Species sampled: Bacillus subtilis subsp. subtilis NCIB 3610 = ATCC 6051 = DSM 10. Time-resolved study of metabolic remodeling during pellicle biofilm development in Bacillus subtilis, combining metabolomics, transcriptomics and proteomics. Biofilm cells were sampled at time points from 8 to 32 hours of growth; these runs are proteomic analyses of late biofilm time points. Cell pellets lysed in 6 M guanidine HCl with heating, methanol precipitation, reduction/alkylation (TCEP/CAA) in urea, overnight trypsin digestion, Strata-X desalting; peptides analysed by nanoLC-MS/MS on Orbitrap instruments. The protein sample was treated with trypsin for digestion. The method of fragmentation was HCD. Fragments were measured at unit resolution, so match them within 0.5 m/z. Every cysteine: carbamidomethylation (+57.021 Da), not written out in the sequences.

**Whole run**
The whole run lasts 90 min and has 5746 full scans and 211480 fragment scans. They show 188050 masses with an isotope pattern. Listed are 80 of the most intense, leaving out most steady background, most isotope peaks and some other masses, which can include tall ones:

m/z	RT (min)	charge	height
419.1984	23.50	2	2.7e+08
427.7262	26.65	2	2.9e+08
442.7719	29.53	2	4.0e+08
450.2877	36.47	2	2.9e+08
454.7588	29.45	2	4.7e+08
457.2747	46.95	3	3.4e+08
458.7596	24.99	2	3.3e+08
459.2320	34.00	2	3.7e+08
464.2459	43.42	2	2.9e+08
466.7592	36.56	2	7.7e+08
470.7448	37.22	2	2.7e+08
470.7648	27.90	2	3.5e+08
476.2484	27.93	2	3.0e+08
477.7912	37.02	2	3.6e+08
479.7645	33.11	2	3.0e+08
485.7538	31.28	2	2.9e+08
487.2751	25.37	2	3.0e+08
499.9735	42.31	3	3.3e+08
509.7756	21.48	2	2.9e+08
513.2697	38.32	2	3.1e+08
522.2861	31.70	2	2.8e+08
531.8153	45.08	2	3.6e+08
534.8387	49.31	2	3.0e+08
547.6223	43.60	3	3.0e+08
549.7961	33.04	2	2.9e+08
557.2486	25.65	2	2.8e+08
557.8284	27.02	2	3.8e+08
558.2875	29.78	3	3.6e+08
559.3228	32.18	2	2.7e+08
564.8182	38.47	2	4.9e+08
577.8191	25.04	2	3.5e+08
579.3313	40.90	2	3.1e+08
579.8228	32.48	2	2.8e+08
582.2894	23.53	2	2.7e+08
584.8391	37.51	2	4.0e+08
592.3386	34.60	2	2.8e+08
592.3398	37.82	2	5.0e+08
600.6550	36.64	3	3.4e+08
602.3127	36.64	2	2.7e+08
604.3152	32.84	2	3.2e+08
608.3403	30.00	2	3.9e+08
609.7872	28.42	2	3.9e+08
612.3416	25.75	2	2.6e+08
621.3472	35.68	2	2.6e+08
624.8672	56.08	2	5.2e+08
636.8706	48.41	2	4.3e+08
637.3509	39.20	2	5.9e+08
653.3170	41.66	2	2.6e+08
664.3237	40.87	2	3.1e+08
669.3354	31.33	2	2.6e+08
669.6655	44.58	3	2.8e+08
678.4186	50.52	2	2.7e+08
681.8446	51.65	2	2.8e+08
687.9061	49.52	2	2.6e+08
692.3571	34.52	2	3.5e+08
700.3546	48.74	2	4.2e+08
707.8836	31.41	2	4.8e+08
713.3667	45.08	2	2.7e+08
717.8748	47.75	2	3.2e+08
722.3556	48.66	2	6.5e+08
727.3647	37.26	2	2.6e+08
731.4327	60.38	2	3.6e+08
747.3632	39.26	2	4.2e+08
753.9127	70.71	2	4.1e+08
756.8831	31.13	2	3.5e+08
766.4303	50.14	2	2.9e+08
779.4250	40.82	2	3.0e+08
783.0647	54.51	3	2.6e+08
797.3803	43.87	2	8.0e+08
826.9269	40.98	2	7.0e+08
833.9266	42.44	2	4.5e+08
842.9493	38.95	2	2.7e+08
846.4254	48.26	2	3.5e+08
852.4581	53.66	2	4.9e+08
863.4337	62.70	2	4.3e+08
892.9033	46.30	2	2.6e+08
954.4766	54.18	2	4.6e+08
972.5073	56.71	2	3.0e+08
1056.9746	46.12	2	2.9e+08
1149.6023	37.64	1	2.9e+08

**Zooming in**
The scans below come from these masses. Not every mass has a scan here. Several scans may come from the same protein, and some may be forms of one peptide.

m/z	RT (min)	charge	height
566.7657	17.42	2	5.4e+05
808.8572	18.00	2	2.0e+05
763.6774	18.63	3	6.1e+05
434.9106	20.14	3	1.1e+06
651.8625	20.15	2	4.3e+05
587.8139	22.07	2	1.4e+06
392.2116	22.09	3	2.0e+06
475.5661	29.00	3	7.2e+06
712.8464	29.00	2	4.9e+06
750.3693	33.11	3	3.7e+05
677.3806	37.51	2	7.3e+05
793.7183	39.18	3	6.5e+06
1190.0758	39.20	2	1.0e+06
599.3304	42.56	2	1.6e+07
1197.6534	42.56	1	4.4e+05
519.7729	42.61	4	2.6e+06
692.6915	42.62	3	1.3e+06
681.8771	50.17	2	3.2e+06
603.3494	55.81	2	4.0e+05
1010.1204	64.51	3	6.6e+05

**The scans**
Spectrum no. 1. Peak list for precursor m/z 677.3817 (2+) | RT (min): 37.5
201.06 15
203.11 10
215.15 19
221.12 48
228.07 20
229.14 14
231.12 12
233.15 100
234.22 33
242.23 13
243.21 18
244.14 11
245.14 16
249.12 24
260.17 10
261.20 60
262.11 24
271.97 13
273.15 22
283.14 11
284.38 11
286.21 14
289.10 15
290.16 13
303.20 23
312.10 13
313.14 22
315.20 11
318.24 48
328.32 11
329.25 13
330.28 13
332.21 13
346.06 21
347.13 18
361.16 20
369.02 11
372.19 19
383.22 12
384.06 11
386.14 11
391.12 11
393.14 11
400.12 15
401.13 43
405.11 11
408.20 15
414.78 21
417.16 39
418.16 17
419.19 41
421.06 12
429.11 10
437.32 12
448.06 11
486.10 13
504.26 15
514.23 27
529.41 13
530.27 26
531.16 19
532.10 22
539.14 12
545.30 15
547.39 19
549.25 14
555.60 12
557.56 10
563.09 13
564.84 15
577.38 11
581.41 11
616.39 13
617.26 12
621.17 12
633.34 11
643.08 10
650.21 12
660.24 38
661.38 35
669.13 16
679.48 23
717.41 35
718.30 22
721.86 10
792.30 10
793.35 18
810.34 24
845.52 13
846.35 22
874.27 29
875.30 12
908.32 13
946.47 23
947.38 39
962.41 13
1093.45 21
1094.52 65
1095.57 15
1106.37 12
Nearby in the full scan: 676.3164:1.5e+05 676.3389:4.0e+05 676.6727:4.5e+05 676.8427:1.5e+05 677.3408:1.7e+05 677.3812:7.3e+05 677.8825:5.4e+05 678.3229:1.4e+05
Proposed peptide: FIFTQTALEKR 0.99
Annotation: 233.15 is a2, 243.21 is b2-18, 261.20 is b2, 303.20 is y2, 408.20 is b3, 545.30 is y4, 616.39 is y5, 717.41 is y6, 845.52 is y7, 946.47 is y8, 1093.45 is y9

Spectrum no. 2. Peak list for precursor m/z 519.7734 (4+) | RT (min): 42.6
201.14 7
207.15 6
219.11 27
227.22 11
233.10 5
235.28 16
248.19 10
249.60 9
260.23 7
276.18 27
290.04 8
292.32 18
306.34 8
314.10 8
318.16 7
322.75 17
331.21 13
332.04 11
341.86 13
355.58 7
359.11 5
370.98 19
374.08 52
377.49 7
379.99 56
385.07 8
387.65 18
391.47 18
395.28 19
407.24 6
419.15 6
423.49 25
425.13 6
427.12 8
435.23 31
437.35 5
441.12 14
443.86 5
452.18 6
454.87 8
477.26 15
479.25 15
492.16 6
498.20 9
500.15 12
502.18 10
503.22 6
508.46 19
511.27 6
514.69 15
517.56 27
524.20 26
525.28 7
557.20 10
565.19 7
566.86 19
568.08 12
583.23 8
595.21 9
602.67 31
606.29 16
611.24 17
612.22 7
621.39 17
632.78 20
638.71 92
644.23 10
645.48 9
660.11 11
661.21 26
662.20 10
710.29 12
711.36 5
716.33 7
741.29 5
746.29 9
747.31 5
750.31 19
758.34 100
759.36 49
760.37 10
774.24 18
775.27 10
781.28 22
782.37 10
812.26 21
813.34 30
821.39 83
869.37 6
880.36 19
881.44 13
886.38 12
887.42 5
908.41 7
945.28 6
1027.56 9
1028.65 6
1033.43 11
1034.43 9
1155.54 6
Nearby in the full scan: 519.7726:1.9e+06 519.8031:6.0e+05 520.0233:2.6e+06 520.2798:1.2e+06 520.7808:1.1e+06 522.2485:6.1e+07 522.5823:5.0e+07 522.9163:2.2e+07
Proposed peptide: YPDREIVAVFQPHTFTR 0.99
Annotation: 233.10 is a2, 276.18 is y2, 331.21 is b5^2+ or y5^2+, 387.65 is b6^2+, 435.23 is y11^3+, 437.35 is b7^2+, 443.86 is y7^2+, 524.20 is y4, 525.28 is y4 13C, 566.86 is y9^2+, 602.67 is y10^2+, 638.71 is y16^3+, 644.23 is b5-17 or y5-17, 660.11 is b11^2+, 661.21 is b5 or y5, 741.29 is y6-17, 746.29 is a6, 758.34 is y6, 759.36 is y6 13C, 774.24 is b6, 775.27 is b6 13C, 869.37 is y7-17, 886.38 is y7, 887.42 is y7 13C, 908.41 is y15^2+, 1033.43 is y8, 1034.43 is y8 13C

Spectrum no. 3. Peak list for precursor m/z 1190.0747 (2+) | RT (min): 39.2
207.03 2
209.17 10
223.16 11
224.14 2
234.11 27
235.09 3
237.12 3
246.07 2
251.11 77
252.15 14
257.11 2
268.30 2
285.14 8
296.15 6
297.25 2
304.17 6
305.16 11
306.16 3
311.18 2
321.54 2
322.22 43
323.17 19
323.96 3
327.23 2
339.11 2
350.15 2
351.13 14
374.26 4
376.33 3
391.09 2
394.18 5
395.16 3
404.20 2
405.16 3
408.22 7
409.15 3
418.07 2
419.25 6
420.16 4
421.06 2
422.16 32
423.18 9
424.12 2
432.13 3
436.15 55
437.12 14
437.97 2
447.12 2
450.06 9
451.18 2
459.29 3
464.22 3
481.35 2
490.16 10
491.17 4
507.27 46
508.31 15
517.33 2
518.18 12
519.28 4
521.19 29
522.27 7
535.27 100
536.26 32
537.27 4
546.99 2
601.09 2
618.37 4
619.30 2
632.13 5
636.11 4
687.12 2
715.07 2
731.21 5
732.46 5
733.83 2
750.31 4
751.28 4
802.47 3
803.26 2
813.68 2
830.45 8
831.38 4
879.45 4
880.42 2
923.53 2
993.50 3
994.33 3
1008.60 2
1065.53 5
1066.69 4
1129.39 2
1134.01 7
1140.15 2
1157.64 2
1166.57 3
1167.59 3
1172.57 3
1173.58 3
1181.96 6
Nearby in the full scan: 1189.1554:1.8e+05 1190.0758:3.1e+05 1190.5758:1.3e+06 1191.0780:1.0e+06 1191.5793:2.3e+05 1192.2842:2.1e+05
Proposed peptide: IHANVPVVYYGTGEENDFQAR 0.99
Annotation: 223.16 is a2, 234.11 is b2-17, 246.07 is y2, 251.11 is b2, 304.17 is b3-18, 305.16 is b3-17, 322.22 is b3, 374.26 is y3, 408.22 is a4, 419.25 is b4-17, 436.15 is b4, 437.12 is b4 13C, 507.27 is a5, 517.33 is b5-18, 518.18 is b5-17, 519.28 is b5-17 13C, 521.19 is y4, 522.27 is y4 13C, 535.27 is b5, 536.26 is b5 13C, 750.31 is y6, 802.47 is a8, 830.45 is b8, 831.38 is b8 13C, 879.45 is y7, 880.42 is y7 13C, 993.50 is b9, 1166.57 is y10

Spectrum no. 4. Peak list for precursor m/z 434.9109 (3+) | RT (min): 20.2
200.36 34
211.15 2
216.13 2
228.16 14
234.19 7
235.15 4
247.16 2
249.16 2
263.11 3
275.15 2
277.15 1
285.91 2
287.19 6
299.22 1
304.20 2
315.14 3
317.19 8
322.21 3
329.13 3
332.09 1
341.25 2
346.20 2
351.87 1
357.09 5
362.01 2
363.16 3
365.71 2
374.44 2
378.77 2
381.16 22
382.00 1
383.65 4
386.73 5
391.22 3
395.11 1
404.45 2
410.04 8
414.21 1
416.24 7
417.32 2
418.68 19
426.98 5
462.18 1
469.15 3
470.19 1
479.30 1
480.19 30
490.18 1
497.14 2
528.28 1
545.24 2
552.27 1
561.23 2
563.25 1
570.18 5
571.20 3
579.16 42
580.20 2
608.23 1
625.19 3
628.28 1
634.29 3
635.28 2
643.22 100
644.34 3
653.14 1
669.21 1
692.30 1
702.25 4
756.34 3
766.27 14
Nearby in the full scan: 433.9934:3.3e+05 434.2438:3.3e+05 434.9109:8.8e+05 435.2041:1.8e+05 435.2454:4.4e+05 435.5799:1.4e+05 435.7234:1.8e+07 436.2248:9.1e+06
Proposed peptide: KFTSVAVTGAHGK 0.90
Annotation: 469.15 is y5, 470.19 is y5 13C, 579.16 is b12^2+, 634.29 is b6

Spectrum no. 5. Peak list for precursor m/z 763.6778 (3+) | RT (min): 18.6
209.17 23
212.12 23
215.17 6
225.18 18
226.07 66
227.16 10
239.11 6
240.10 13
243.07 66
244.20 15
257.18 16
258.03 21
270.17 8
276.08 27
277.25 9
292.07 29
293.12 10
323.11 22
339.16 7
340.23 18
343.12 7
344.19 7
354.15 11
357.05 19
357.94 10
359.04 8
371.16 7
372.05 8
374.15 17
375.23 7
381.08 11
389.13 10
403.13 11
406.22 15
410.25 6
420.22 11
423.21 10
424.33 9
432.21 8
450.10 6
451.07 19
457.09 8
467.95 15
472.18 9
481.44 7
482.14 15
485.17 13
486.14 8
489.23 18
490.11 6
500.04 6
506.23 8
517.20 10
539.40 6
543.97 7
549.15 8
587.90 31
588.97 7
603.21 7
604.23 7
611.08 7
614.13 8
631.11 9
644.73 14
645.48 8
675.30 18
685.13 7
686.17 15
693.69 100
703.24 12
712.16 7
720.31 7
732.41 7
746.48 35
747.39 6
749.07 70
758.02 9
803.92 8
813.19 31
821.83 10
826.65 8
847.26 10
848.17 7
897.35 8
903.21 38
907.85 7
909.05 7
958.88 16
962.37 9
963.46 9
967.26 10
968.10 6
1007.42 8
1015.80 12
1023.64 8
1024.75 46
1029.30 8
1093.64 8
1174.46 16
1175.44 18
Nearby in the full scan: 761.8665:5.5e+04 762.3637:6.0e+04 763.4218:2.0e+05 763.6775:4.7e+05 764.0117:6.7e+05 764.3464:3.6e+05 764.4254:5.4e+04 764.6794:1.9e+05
Proposed peptide: NQNQYQQPNPDDRSDNVEK 0.99
Annotation: 226.07 is b2-17, 243.07 is b2, 276.08 is y2, 339.16 is b3-18, 357.05 is b3, 472.18 is y4-17, 485.17 is b4, 489.23 is y4, 490.11 is y4 13C, 539.40 is y9^2+, 549.15 is b9-18^2+, 587.90 is y10^2+, 644.73 is y11^2+, 693.69 is y12^2+, 821.83 is y14^2+, 847.26 is y7, 903.21 is y15^2+, 962.37 is y8, 1007.42 is b17^2+, 1174.46 is y10

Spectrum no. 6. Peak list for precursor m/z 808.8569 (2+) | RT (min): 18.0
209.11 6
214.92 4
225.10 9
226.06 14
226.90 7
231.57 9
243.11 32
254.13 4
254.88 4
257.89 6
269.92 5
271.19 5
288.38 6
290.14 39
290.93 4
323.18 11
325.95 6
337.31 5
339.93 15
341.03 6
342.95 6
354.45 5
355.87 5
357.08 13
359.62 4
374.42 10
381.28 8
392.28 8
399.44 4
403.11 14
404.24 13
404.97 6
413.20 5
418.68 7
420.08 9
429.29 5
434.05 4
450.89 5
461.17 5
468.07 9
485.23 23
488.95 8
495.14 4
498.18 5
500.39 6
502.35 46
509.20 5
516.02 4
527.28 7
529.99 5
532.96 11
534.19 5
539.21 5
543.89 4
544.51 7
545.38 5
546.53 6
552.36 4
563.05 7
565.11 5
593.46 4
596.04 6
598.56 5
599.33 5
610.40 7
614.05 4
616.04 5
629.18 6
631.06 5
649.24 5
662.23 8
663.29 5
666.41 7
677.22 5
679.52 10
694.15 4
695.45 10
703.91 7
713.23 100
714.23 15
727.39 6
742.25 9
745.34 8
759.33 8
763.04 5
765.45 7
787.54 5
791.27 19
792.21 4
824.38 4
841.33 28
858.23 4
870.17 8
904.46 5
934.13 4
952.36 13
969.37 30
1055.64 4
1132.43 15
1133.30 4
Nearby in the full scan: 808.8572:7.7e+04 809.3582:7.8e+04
Compared with scan 5, this peptide measures about 672.31 Da lighter. Recurring here: scan 5's b2 and b3. Moved by the same mass: that scan's y8 to 290.14 (y2 here), y10 to 502.35 (y4 here).
Proposed peptide: NQNQYQQPNPDDR 0.99
Annotation: 225.10 is b2-18, 226.06 is b2-17, 243.11 is b2, 290.14 is y2, 357.08 is b3, 468.07 is b4-17, 485.23 is b4 or y8^2+, 502.35 is y4, 713.23 is y6, 714.23 is y6 13C, 759.33 is b6-17, 841.33 is y7, 904.46 is b7, 952.36 is y8-17, 969.37 is y8, 1132.43 is y9, 1133.30 is y9 13C

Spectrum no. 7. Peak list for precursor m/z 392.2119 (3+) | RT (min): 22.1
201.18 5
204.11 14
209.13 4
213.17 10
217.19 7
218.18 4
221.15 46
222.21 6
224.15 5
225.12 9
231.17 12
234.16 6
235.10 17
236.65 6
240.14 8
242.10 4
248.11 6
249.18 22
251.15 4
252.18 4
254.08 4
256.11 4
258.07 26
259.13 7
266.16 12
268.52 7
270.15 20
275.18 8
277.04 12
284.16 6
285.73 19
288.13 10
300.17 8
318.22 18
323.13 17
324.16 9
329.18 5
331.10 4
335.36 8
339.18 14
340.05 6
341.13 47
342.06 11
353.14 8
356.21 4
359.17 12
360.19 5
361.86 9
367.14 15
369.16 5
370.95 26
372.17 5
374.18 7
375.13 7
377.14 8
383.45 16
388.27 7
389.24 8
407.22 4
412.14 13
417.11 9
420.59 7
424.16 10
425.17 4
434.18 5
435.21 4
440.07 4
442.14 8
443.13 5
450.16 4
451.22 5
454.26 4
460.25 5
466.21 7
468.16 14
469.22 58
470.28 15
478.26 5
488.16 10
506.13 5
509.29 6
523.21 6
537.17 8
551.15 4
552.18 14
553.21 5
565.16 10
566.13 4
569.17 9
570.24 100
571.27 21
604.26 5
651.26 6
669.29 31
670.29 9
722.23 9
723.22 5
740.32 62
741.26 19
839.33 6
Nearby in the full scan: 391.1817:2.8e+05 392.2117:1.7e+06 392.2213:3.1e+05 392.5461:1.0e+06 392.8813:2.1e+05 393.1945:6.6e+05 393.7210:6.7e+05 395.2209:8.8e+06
Proposed peptide: FTSVAVTGAHGK 0.99
Annotation: 204.11 is y2, 221.15 is a2, 235.10 is y5^2+, 249.18 is b2, 285.73 is y6^2+, 323.13 is y3-18, 335.36 is y7^2+, 341.13 is y3, 370.95 is y8^2+, 412.14 is y4, 451.22 is y5-18, 469.22 is y5, 470.28 is y5 13C, 488.16 is b5-18, 570.24 is y6, 571.27 is y6 13C, 669.29 is y7, 670.29 is y7 13C, 740.32 is y8, 741.26 is y8 13C, 839.33 is y9

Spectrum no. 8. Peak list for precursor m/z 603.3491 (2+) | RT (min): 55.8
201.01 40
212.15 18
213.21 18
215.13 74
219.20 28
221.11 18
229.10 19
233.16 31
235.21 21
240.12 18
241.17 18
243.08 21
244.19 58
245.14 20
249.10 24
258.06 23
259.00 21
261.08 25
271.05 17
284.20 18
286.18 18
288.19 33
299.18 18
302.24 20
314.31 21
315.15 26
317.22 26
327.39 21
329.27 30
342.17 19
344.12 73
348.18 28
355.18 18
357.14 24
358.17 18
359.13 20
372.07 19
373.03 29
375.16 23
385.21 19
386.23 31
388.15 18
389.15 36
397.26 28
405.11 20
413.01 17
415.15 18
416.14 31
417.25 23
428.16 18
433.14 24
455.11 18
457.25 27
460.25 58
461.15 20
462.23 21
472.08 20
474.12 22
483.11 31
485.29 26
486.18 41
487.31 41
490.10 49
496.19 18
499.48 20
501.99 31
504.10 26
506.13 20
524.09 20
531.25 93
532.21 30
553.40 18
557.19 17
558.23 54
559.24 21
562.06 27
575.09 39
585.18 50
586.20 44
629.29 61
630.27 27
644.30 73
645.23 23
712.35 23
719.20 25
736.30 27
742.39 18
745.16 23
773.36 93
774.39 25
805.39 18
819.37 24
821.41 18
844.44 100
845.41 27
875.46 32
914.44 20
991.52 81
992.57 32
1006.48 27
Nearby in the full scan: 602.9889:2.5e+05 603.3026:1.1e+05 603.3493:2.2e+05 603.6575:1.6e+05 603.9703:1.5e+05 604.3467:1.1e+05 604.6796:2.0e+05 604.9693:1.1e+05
Proposed peptide: LTFAEIAATLR 0.99
Annotation: 215.13 is b2, 288.19 is y2, 344.12 is b3-18, 389.15 is y3, 415.15 is b4-18, 433.14 is b4, 460.25 is y4, 461.15 is y4 13C, 531.25 is y5, 532.21 is y5 13C, 644.30 is y6, 645.23 is y6 13C, 773.36 is y7, 774.39 is y7 13C, 844.44 is y8, 845.41 is y8 13C, 991.52 is y9, 992.57 is y9 13C

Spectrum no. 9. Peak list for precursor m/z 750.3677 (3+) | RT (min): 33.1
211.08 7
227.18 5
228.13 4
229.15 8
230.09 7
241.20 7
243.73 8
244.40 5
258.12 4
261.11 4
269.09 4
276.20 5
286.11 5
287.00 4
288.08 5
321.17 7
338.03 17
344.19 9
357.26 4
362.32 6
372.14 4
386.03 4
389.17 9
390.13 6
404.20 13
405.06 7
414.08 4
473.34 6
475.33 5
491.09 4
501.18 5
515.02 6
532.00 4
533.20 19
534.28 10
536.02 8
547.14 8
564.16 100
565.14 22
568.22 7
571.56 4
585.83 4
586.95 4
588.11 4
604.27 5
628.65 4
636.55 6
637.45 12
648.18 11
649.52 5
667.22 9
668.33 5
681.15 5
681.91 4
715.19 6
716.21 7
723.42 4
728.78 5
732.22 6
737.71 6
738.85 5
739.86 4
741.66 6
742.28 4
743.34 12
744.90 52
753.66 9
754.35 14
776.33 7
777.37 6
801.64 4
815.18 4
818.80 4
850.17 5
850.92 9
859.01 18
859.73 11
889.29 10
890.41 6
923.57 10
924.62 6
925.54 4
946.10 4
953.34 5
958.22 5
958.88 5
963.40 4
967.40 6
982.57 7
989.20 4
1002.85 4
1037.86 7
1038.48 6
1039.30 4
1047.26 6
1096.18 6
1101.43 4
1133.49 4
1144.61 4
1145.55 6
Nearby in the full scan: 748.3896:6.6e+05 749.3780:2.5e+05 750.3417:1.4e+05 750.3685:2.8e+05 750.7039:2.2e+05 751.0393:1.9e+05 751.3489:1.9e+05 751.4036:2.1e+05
Proposed peptide: REQSIEAFRNEIQDESAAR 0.99
Annotation: 258.12 is a2, 269.09 is b2-17, 286.11 is b2, 389.17 is y7^2+, 404.20 is y4, 414.08 is b3, 501.18 is b4, 533.20 is y5, 648.18 is y6, 743.34 is b6, 754.35 is y13^2+, 776.33 is y7, 859.01 is b14^2+, 889.29 is y8, 890.41 is y8 13C, 923.57 is b15^2+

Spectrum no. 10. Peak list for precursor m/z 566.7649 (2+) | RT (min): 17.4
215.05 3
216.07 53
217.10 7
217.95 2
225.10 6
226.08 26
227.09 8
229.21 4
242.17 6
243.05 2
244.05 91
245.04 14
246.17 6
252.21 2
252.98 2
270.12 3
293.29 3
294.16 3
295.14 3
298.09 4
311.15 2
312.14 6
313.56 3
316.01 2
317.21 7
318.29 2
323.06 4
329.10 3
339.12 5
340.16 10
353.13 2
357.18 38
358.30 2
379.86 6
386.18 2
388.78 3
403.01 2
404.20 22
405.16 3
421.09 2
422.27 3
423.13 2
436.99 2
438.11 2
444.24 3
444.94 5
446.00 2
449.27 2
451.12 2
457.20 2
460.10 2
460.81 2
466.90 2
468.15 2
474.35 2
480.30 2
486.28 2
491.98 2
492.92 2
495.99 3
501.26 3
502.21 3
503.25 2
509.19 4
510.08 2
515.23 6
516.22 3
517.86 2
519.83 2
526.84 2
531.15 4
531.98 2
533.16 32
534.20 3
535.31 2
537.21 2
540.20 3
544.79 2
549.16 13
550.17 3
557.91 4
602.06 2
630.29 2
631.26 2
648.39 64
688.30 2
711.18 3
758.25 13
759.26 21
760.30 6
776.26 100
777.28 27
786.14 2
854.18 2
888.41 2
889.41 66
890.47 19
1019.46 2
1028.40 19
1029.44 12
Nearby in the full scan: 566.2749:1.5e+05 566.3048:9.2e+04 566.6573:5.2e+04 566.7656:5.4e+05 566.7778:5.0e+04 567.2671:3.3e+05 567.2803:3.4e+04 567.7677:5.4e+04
Against scan 9, this peptide measures about 1116.57 Da lighter. The peaks in common include scan 9's y4, y5, y6, y7 and y8.
Proposed peptide: NEIQDESAAR 0.99
Annotation: 216.07 is a2, 226.08 is b2-18, 244.05 is b2, 246.17 is y2, 317.21 is y3, 329.10 is a3, 339.12 is b3-18, 340.16 is b3-17, 357.18 is b3, 358.30 is b3 13C, 386.18 is y4-18, 404.20 is y4, 405.16 is y4 13C, 468.15 is b4-17, 515.23 is y5-18, 533.16 is y5, 534.20 is y5 13C, 630.29 is y6-18, 631.26 is y6-17, 648.39 is y6, 711.18 is b6-18, 758.25 is y7-18, 759.26 is y7-17, 760.30 is y7-17 13C, 776.26 is y7, 777.28 is y7 13C, 889.41 is y8, 890.47 is y8 13C

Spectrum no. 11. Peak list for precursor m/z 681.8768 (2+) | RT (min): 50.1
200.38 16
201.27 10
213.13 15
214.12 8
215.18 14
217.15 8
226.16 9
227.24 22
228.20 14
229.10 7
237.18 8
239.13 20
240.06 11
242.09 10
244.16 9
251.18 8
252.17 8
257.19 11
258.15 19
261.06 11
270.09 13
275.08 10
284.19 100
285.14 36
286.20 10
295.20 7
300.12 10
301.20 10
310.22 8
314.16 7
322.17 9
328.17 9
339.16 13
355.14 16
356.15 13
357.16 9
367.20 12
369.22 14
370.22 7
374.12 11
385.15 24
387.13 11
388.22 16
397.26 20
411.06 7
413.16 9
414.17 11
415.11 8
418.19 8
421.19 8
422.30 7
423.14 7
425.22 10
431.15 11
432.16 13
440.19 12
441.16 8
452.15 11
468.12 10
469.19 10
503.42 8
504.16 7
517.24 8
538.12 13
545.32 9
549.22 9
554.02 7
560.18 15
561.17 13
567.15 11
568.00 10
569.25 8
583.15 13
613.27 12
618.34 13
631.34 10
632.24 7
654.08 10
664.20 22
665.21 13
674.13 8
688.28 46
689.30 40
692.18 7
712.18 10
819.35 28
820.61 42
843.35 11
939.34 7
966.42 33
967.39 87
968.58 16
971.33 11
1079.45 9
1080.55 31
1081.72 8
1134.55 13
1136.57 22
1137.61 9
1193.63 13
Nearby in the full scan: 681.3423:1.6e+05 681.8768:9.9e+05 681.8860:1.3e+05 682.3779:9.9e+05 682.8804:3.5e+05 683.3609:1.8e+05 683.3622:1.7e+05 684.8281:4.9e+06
Proposed peptide: AVLIFMGAGDIQK 0.99
Annotation: 275.08 is y2, 284.19 is b3, 369.22 is a4, 388.22 is y3, 397.26 is b4, 503.42 is y4, 560.18 is y5, 613.27 is y6-18, 631.34 is y6, 688.28 is y7, 819.35 is y8, 966.42 is y9, 1079.45 is y10

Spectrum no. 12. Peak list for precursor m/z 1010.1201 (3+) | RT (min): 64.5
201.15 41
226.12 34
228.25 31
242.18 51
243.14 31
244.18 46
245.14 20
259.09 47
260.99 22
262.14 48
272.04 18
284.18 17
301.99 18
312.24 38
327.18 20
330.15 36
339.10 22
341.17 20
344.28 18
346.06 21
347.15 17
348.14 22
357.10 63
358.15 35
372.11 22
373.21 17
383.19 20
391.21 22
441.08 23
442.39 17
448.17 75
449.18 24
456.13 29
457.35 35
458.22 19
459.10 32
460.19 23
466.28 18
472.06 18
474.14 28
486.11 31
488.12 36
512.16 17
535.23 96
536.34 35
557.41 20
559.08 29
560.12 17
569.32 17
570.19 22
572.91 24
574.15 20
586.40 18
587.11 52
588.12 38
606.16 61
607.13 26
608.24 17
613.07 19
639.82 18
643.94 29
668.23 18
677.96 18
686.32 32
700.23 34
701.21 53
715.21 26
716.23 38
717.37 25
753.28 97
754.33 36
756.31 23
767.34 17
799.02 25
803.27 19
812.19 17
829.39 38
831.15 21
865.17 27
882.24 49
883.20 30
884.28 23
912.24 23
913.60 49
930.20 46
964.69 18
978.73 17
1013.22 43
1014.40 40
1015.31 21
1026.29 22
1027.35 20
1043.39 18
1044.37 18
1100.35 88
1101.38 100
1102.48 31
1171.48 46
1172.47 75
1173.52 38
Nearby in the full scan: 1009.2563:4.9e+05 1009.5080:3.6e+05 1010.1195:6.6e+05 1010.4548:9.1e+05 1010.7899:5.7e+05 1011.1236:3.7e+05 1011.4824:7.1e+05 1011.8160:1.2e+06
Proposed peptide: LQDMVQNTIENIEEAEASMEFASGEDK 0.99
Annotation: 242.18 is b2, 262.14 is y2, 339.10 is b3-18, 357.10 is b3, 391.21 is y3, 448.17 is y4, 449.18 is y4 13C, 488.12 is b4, 535.23 is y5, 536.34 is y5 13C, 570.19 is b5-17, 586.40 is y11^2+, 587.11 is b5, 606.16 is y6, 607.13 is y6 13C, 686.32 is y13^2+, 715.21 is b6, 753.28 is y7, 754.33 is y7 13C, 812.19 is b7-17, 829.39 is b7 or b14^2+, 865.17 is b15^2+ or y8-17, 882.24 is y8, 883.20 is y8 13C, 930.20 is b8, 1013.22 is y9, 1043.39 is b9, 1100.35 is y10, 1171.48 is y11, 1172.47 is b10, 1173.52 is b10 13C

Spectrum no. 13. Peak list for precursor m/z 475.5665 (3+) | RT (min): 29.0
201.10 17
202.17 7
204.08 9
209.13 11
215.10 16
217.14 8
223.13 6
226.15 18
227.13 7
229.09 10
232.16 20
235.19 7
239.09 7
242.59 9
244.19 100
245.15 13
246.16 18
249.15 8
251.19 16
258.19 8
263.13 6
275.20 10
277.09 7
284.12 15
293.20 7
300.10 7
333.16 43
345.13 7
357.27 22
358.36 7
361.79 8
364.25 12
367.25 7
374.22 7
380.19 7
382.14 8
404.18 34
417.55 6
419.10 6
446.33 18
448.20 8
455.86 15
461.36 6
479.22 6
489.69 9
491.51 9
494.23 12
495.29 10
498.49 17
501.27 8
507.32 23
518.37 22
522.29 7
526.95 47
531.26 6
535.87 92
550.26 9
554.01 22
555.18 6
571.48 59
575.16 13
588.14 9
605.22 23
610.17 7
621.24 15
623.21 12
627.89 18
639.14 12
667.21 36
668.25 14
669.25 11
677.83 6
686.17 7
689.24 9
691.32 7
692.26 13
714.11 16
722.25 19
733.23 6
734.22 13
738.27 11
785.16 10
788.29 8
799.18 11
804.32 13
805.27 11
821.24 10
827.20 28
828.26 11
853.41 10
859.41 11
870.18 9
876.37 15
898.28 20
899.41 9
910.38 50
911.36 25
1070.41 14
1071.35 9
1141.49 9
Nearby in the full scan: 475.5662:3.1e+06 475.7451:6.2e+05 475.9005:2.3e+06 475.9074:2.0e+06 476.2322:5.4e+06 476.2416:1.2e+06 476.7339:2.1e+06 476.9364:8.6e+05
Proposed peptide: GIIACGDDEHLPK 0.99
Annotation: 226.15 is y2-18, 244.19 is y2, 284.12 is b3, 357.27 is y3, 358.36 is y3 13C, 455.86 is y8^2+, 494.23 is y4, 526.95 is y9-18^2+, 535.87 is y9^2+, 571.48 is y10^2+, 623.21 is y5, 627.89 is y11^2+, 738.27 is y6, 853.41 is y7, 910.38 is y8, 911.36 is y8 13C, 1070.41 is y9, 1071.35 is y9 13C, 1141.49 is y10

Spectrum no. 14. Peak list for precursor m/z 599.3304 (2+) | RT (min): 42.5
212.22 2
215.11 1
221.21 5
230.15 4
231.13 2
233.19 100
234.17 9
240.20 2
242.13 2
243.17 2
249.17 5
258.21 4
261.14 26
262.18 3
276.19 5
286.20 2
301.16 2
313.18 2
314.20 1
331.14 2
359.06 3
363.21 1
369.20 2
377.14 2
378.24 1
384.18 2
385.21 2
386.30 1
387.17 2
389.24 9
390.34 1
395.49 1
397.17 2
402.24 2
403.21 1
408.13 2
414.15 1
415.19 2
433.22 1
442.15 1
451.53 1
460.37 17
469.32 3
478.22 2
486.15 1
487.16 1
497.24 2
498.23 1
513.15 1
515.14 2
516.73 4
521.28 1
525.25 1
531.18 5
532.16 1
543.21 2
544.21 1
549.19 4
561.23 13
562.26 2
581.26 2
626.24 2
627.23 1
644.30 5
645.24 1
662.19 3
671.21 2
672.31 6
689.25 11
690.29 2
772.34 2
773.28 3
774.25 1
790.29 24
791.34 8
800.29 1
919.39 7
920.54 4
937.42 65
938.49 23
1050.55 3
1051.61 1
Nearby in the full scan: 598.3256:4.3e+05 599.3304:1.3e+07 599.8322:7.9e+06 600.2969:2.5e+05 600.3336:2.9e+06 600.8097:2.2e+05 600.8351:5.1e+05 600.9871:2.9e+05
Relative to scan 1, the neutral mass is about 156.10 Da lighter. Shared peaks include that scan's b2. Shifted by that mass: scan 1's y4 to 389.24 (y3 here), y5 to 460.37 (y4 here), y6 to 561.23 (y5 here), y7 to 689.25 (y6 here), y8 to 790.29 (y7 here).
Proposed peptide: FIFTQTALEK 0.99
Annotation: 233.19 is a2, 258.21 is y2-18, 261.14 is b2, 276.19 is y2, 389.24 is y3, 390.34 is y3 13C, 460.37 is y4, 469.32 is y8^2+, 543.21 is y5-18, 561.23 is y5, 562.26 is y5 13C, 672.31 is y6-17, 689.25 is y6, 690.29 is y6 13C, 773.28 is y7-17, 774.25 is y7-17 13C, 790.29 is y7, 919.39 is y8-18, 937.42 is y8, 938.49 is y8 13C, 1050.55 is y9

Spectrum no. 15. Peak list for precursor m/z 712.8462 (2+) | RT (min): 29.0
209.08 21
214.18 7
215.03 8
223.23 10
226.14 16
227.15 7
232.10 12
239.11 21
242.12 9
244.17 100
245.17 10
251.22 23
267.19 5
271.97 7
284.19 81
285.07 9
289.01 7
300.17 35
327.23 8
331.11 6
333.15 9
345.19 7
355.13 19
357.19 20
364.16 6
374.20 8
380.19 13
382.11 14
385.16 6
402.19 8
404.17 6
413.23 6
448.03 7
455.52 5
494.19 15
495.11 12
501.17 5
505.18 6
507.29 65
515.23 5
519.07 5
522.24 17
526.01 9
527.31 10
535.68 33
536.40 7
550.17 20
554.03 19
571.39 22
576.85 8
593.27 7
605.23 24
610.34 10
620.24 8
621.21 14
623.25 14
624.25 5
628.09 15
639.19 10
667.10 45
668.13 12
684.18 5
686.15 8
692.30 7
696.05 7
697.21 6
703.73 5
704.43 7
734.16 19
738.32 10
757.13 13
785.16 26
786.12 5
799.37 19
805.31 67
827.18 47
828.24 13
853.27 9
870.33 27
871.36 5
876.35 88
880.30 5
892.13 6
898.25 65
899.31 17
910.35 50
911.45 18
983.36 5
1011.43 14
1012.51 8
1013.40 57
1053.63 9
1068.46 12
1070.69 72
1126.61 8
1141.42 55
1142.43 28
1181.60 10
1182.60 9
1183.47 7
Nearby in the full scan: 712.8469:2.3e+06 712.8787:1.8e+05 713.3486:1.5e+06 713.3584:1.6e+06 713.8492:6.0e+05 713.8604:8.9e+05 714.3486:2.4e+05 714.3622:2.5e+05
The same neutral mass as scan 13, at another charge and at about the same time. Shared peaks include scan 13's y4, y5, y6, y7, y8, y9^2+, y10 and y10^2+.
Proposed peptide: GIIACGDDEHLPK 0.99
Annotation: 226.14 is y2-18, 244.17 is y2, 284.19 is b3, 327.23 is a4, 355.13 is b4, 357.19 is y3, 494.19 is y4, 515.23 is b5, 535.68 is y9^2+, 571.39 is y10^2+, 623.25 is y5, 624.25 is y5 13C, 738.32 is y6, 853.27 is y7, 910.35 is y8, 911.45 is y8 13C, 1068.46 is b10, 1141.42 is y10, 1142.43 is y10 13C, 1181.60 is b11, 1182.60 is b11 13C

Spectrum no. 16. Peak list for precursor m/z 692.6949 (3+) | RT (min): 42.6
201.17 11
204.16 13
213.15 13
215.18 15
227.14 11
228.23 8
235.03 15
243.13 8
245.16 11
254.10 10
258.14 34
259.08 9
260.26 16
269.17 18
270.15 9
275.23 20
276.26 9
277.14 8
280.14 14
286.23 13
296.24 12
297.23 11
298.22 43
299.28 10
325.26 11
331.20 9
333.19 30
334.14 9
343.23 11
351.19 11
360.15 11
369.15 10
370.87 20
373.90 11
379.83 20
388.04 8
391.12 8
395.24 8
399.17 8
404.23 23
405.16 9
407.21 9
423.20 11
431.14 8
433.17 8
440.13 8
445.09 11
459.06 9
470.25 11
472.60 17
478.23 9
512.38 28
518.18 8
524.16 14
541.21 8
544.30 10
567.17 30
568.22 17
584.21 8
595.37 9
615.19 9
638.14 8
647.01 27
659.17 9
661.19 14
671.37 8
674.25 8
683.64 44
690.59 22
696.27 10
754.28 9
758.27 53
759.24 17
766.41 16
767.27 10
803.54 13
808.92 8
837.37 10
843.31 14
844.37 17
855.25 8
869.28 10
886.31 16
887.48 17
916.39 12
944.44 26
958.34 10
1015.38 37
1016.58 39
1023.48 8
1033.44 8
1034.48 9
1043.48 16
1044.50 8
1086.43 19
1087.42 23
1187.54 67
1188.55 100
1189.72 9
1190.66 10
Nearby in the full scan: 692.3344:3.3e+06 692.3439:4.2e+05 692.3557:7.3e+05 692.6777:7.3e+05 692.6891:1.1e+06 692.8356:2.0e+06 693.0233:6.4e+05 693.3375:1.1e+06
Same neutral mass as scan 2, in a different charge state and at about the same time. Recurring here: scan 2's y4, y6, y7 and y8.
Proposed peptide: YPDREIVAVFQPHTFTR 0.99
Annotation: 243.13 is b2-18, 331.20 is b5^2+ or y5^2+, 423.20 is y3, 524.16 is y4, 661.19 is y5 or b5, 758.27 is y6, 759.24 is y6 13C, 886.31 is y7, 944.44 is b8, 1033.44 is y8, 1043.48 is b9, 1044.50 is b9 13C, 1190.66 is b10

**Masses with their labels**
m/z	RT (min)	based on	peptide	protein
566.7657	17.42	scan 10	NEIQDESAAR	tlp
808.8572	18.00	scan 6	NQNQYQQPNPDDR	tlp
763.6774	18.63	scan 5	NQNQYQQPNPDDRSDNVEK	tlp
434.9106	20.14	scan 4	KFTSVAVTGAHGK	murC
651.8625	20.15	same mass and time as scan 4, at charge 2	KFTSVAVTGAHGK	murC
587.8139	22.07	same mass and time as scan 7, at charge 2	FTSVAVTGAHGK	murC
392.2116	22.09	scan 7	FTSVAVTGAHGK	murC
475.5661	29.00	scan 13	GIIACGDDEHLPK	murC
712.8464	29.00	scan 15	GIIACGDDEHLPK	murC
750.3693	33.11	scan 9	REQSIEAFRNEIQDESAAR	tlp
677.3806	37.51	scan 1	FIFTQTALEKR	murC
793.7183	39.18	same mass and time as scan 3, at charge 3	IHANVPVVYYGTGEENDFQAR	murC
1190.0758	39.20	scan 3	IHANVPVVYYGTGEENDFQAR	murC
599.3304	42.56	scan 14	FIFTQTALEK	murC
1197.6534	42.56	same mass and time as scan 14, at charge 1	FIFTQTALEK	murC
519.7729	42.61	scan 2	YPDREIVAVFQPHTFTR	murC
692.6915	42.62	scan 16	YPDREIVAVFQPHTFTR	murC
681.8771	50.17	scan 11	AVLIFMGAGDIQK	murC
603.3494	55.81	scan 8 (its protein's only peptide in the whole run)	LTFAEIAATLR	yneB (rests on one peptide)
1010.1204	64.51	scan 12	LQDMVQNTIENIEEAEASMEFASGEDK	tlp

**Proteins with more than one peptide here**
- Scans 1, 2, 3, 4, 7, 11, 13, 14, 15 and 16: 8 peptides of UDP-N-acetylmuramate--L-alanine ligase (murC, P40778). These scans cover residues 36-46, 100-112, 199-232, 331-347 and 410-422 of its 432 residues.
- Scans 5, 6, 9, 10 and 12: 5 peptides of Small, acid-soluble spore protein Tlp (tlp, Q45060). These scans cover residues 4-49 and 59-77 of its 83 residues.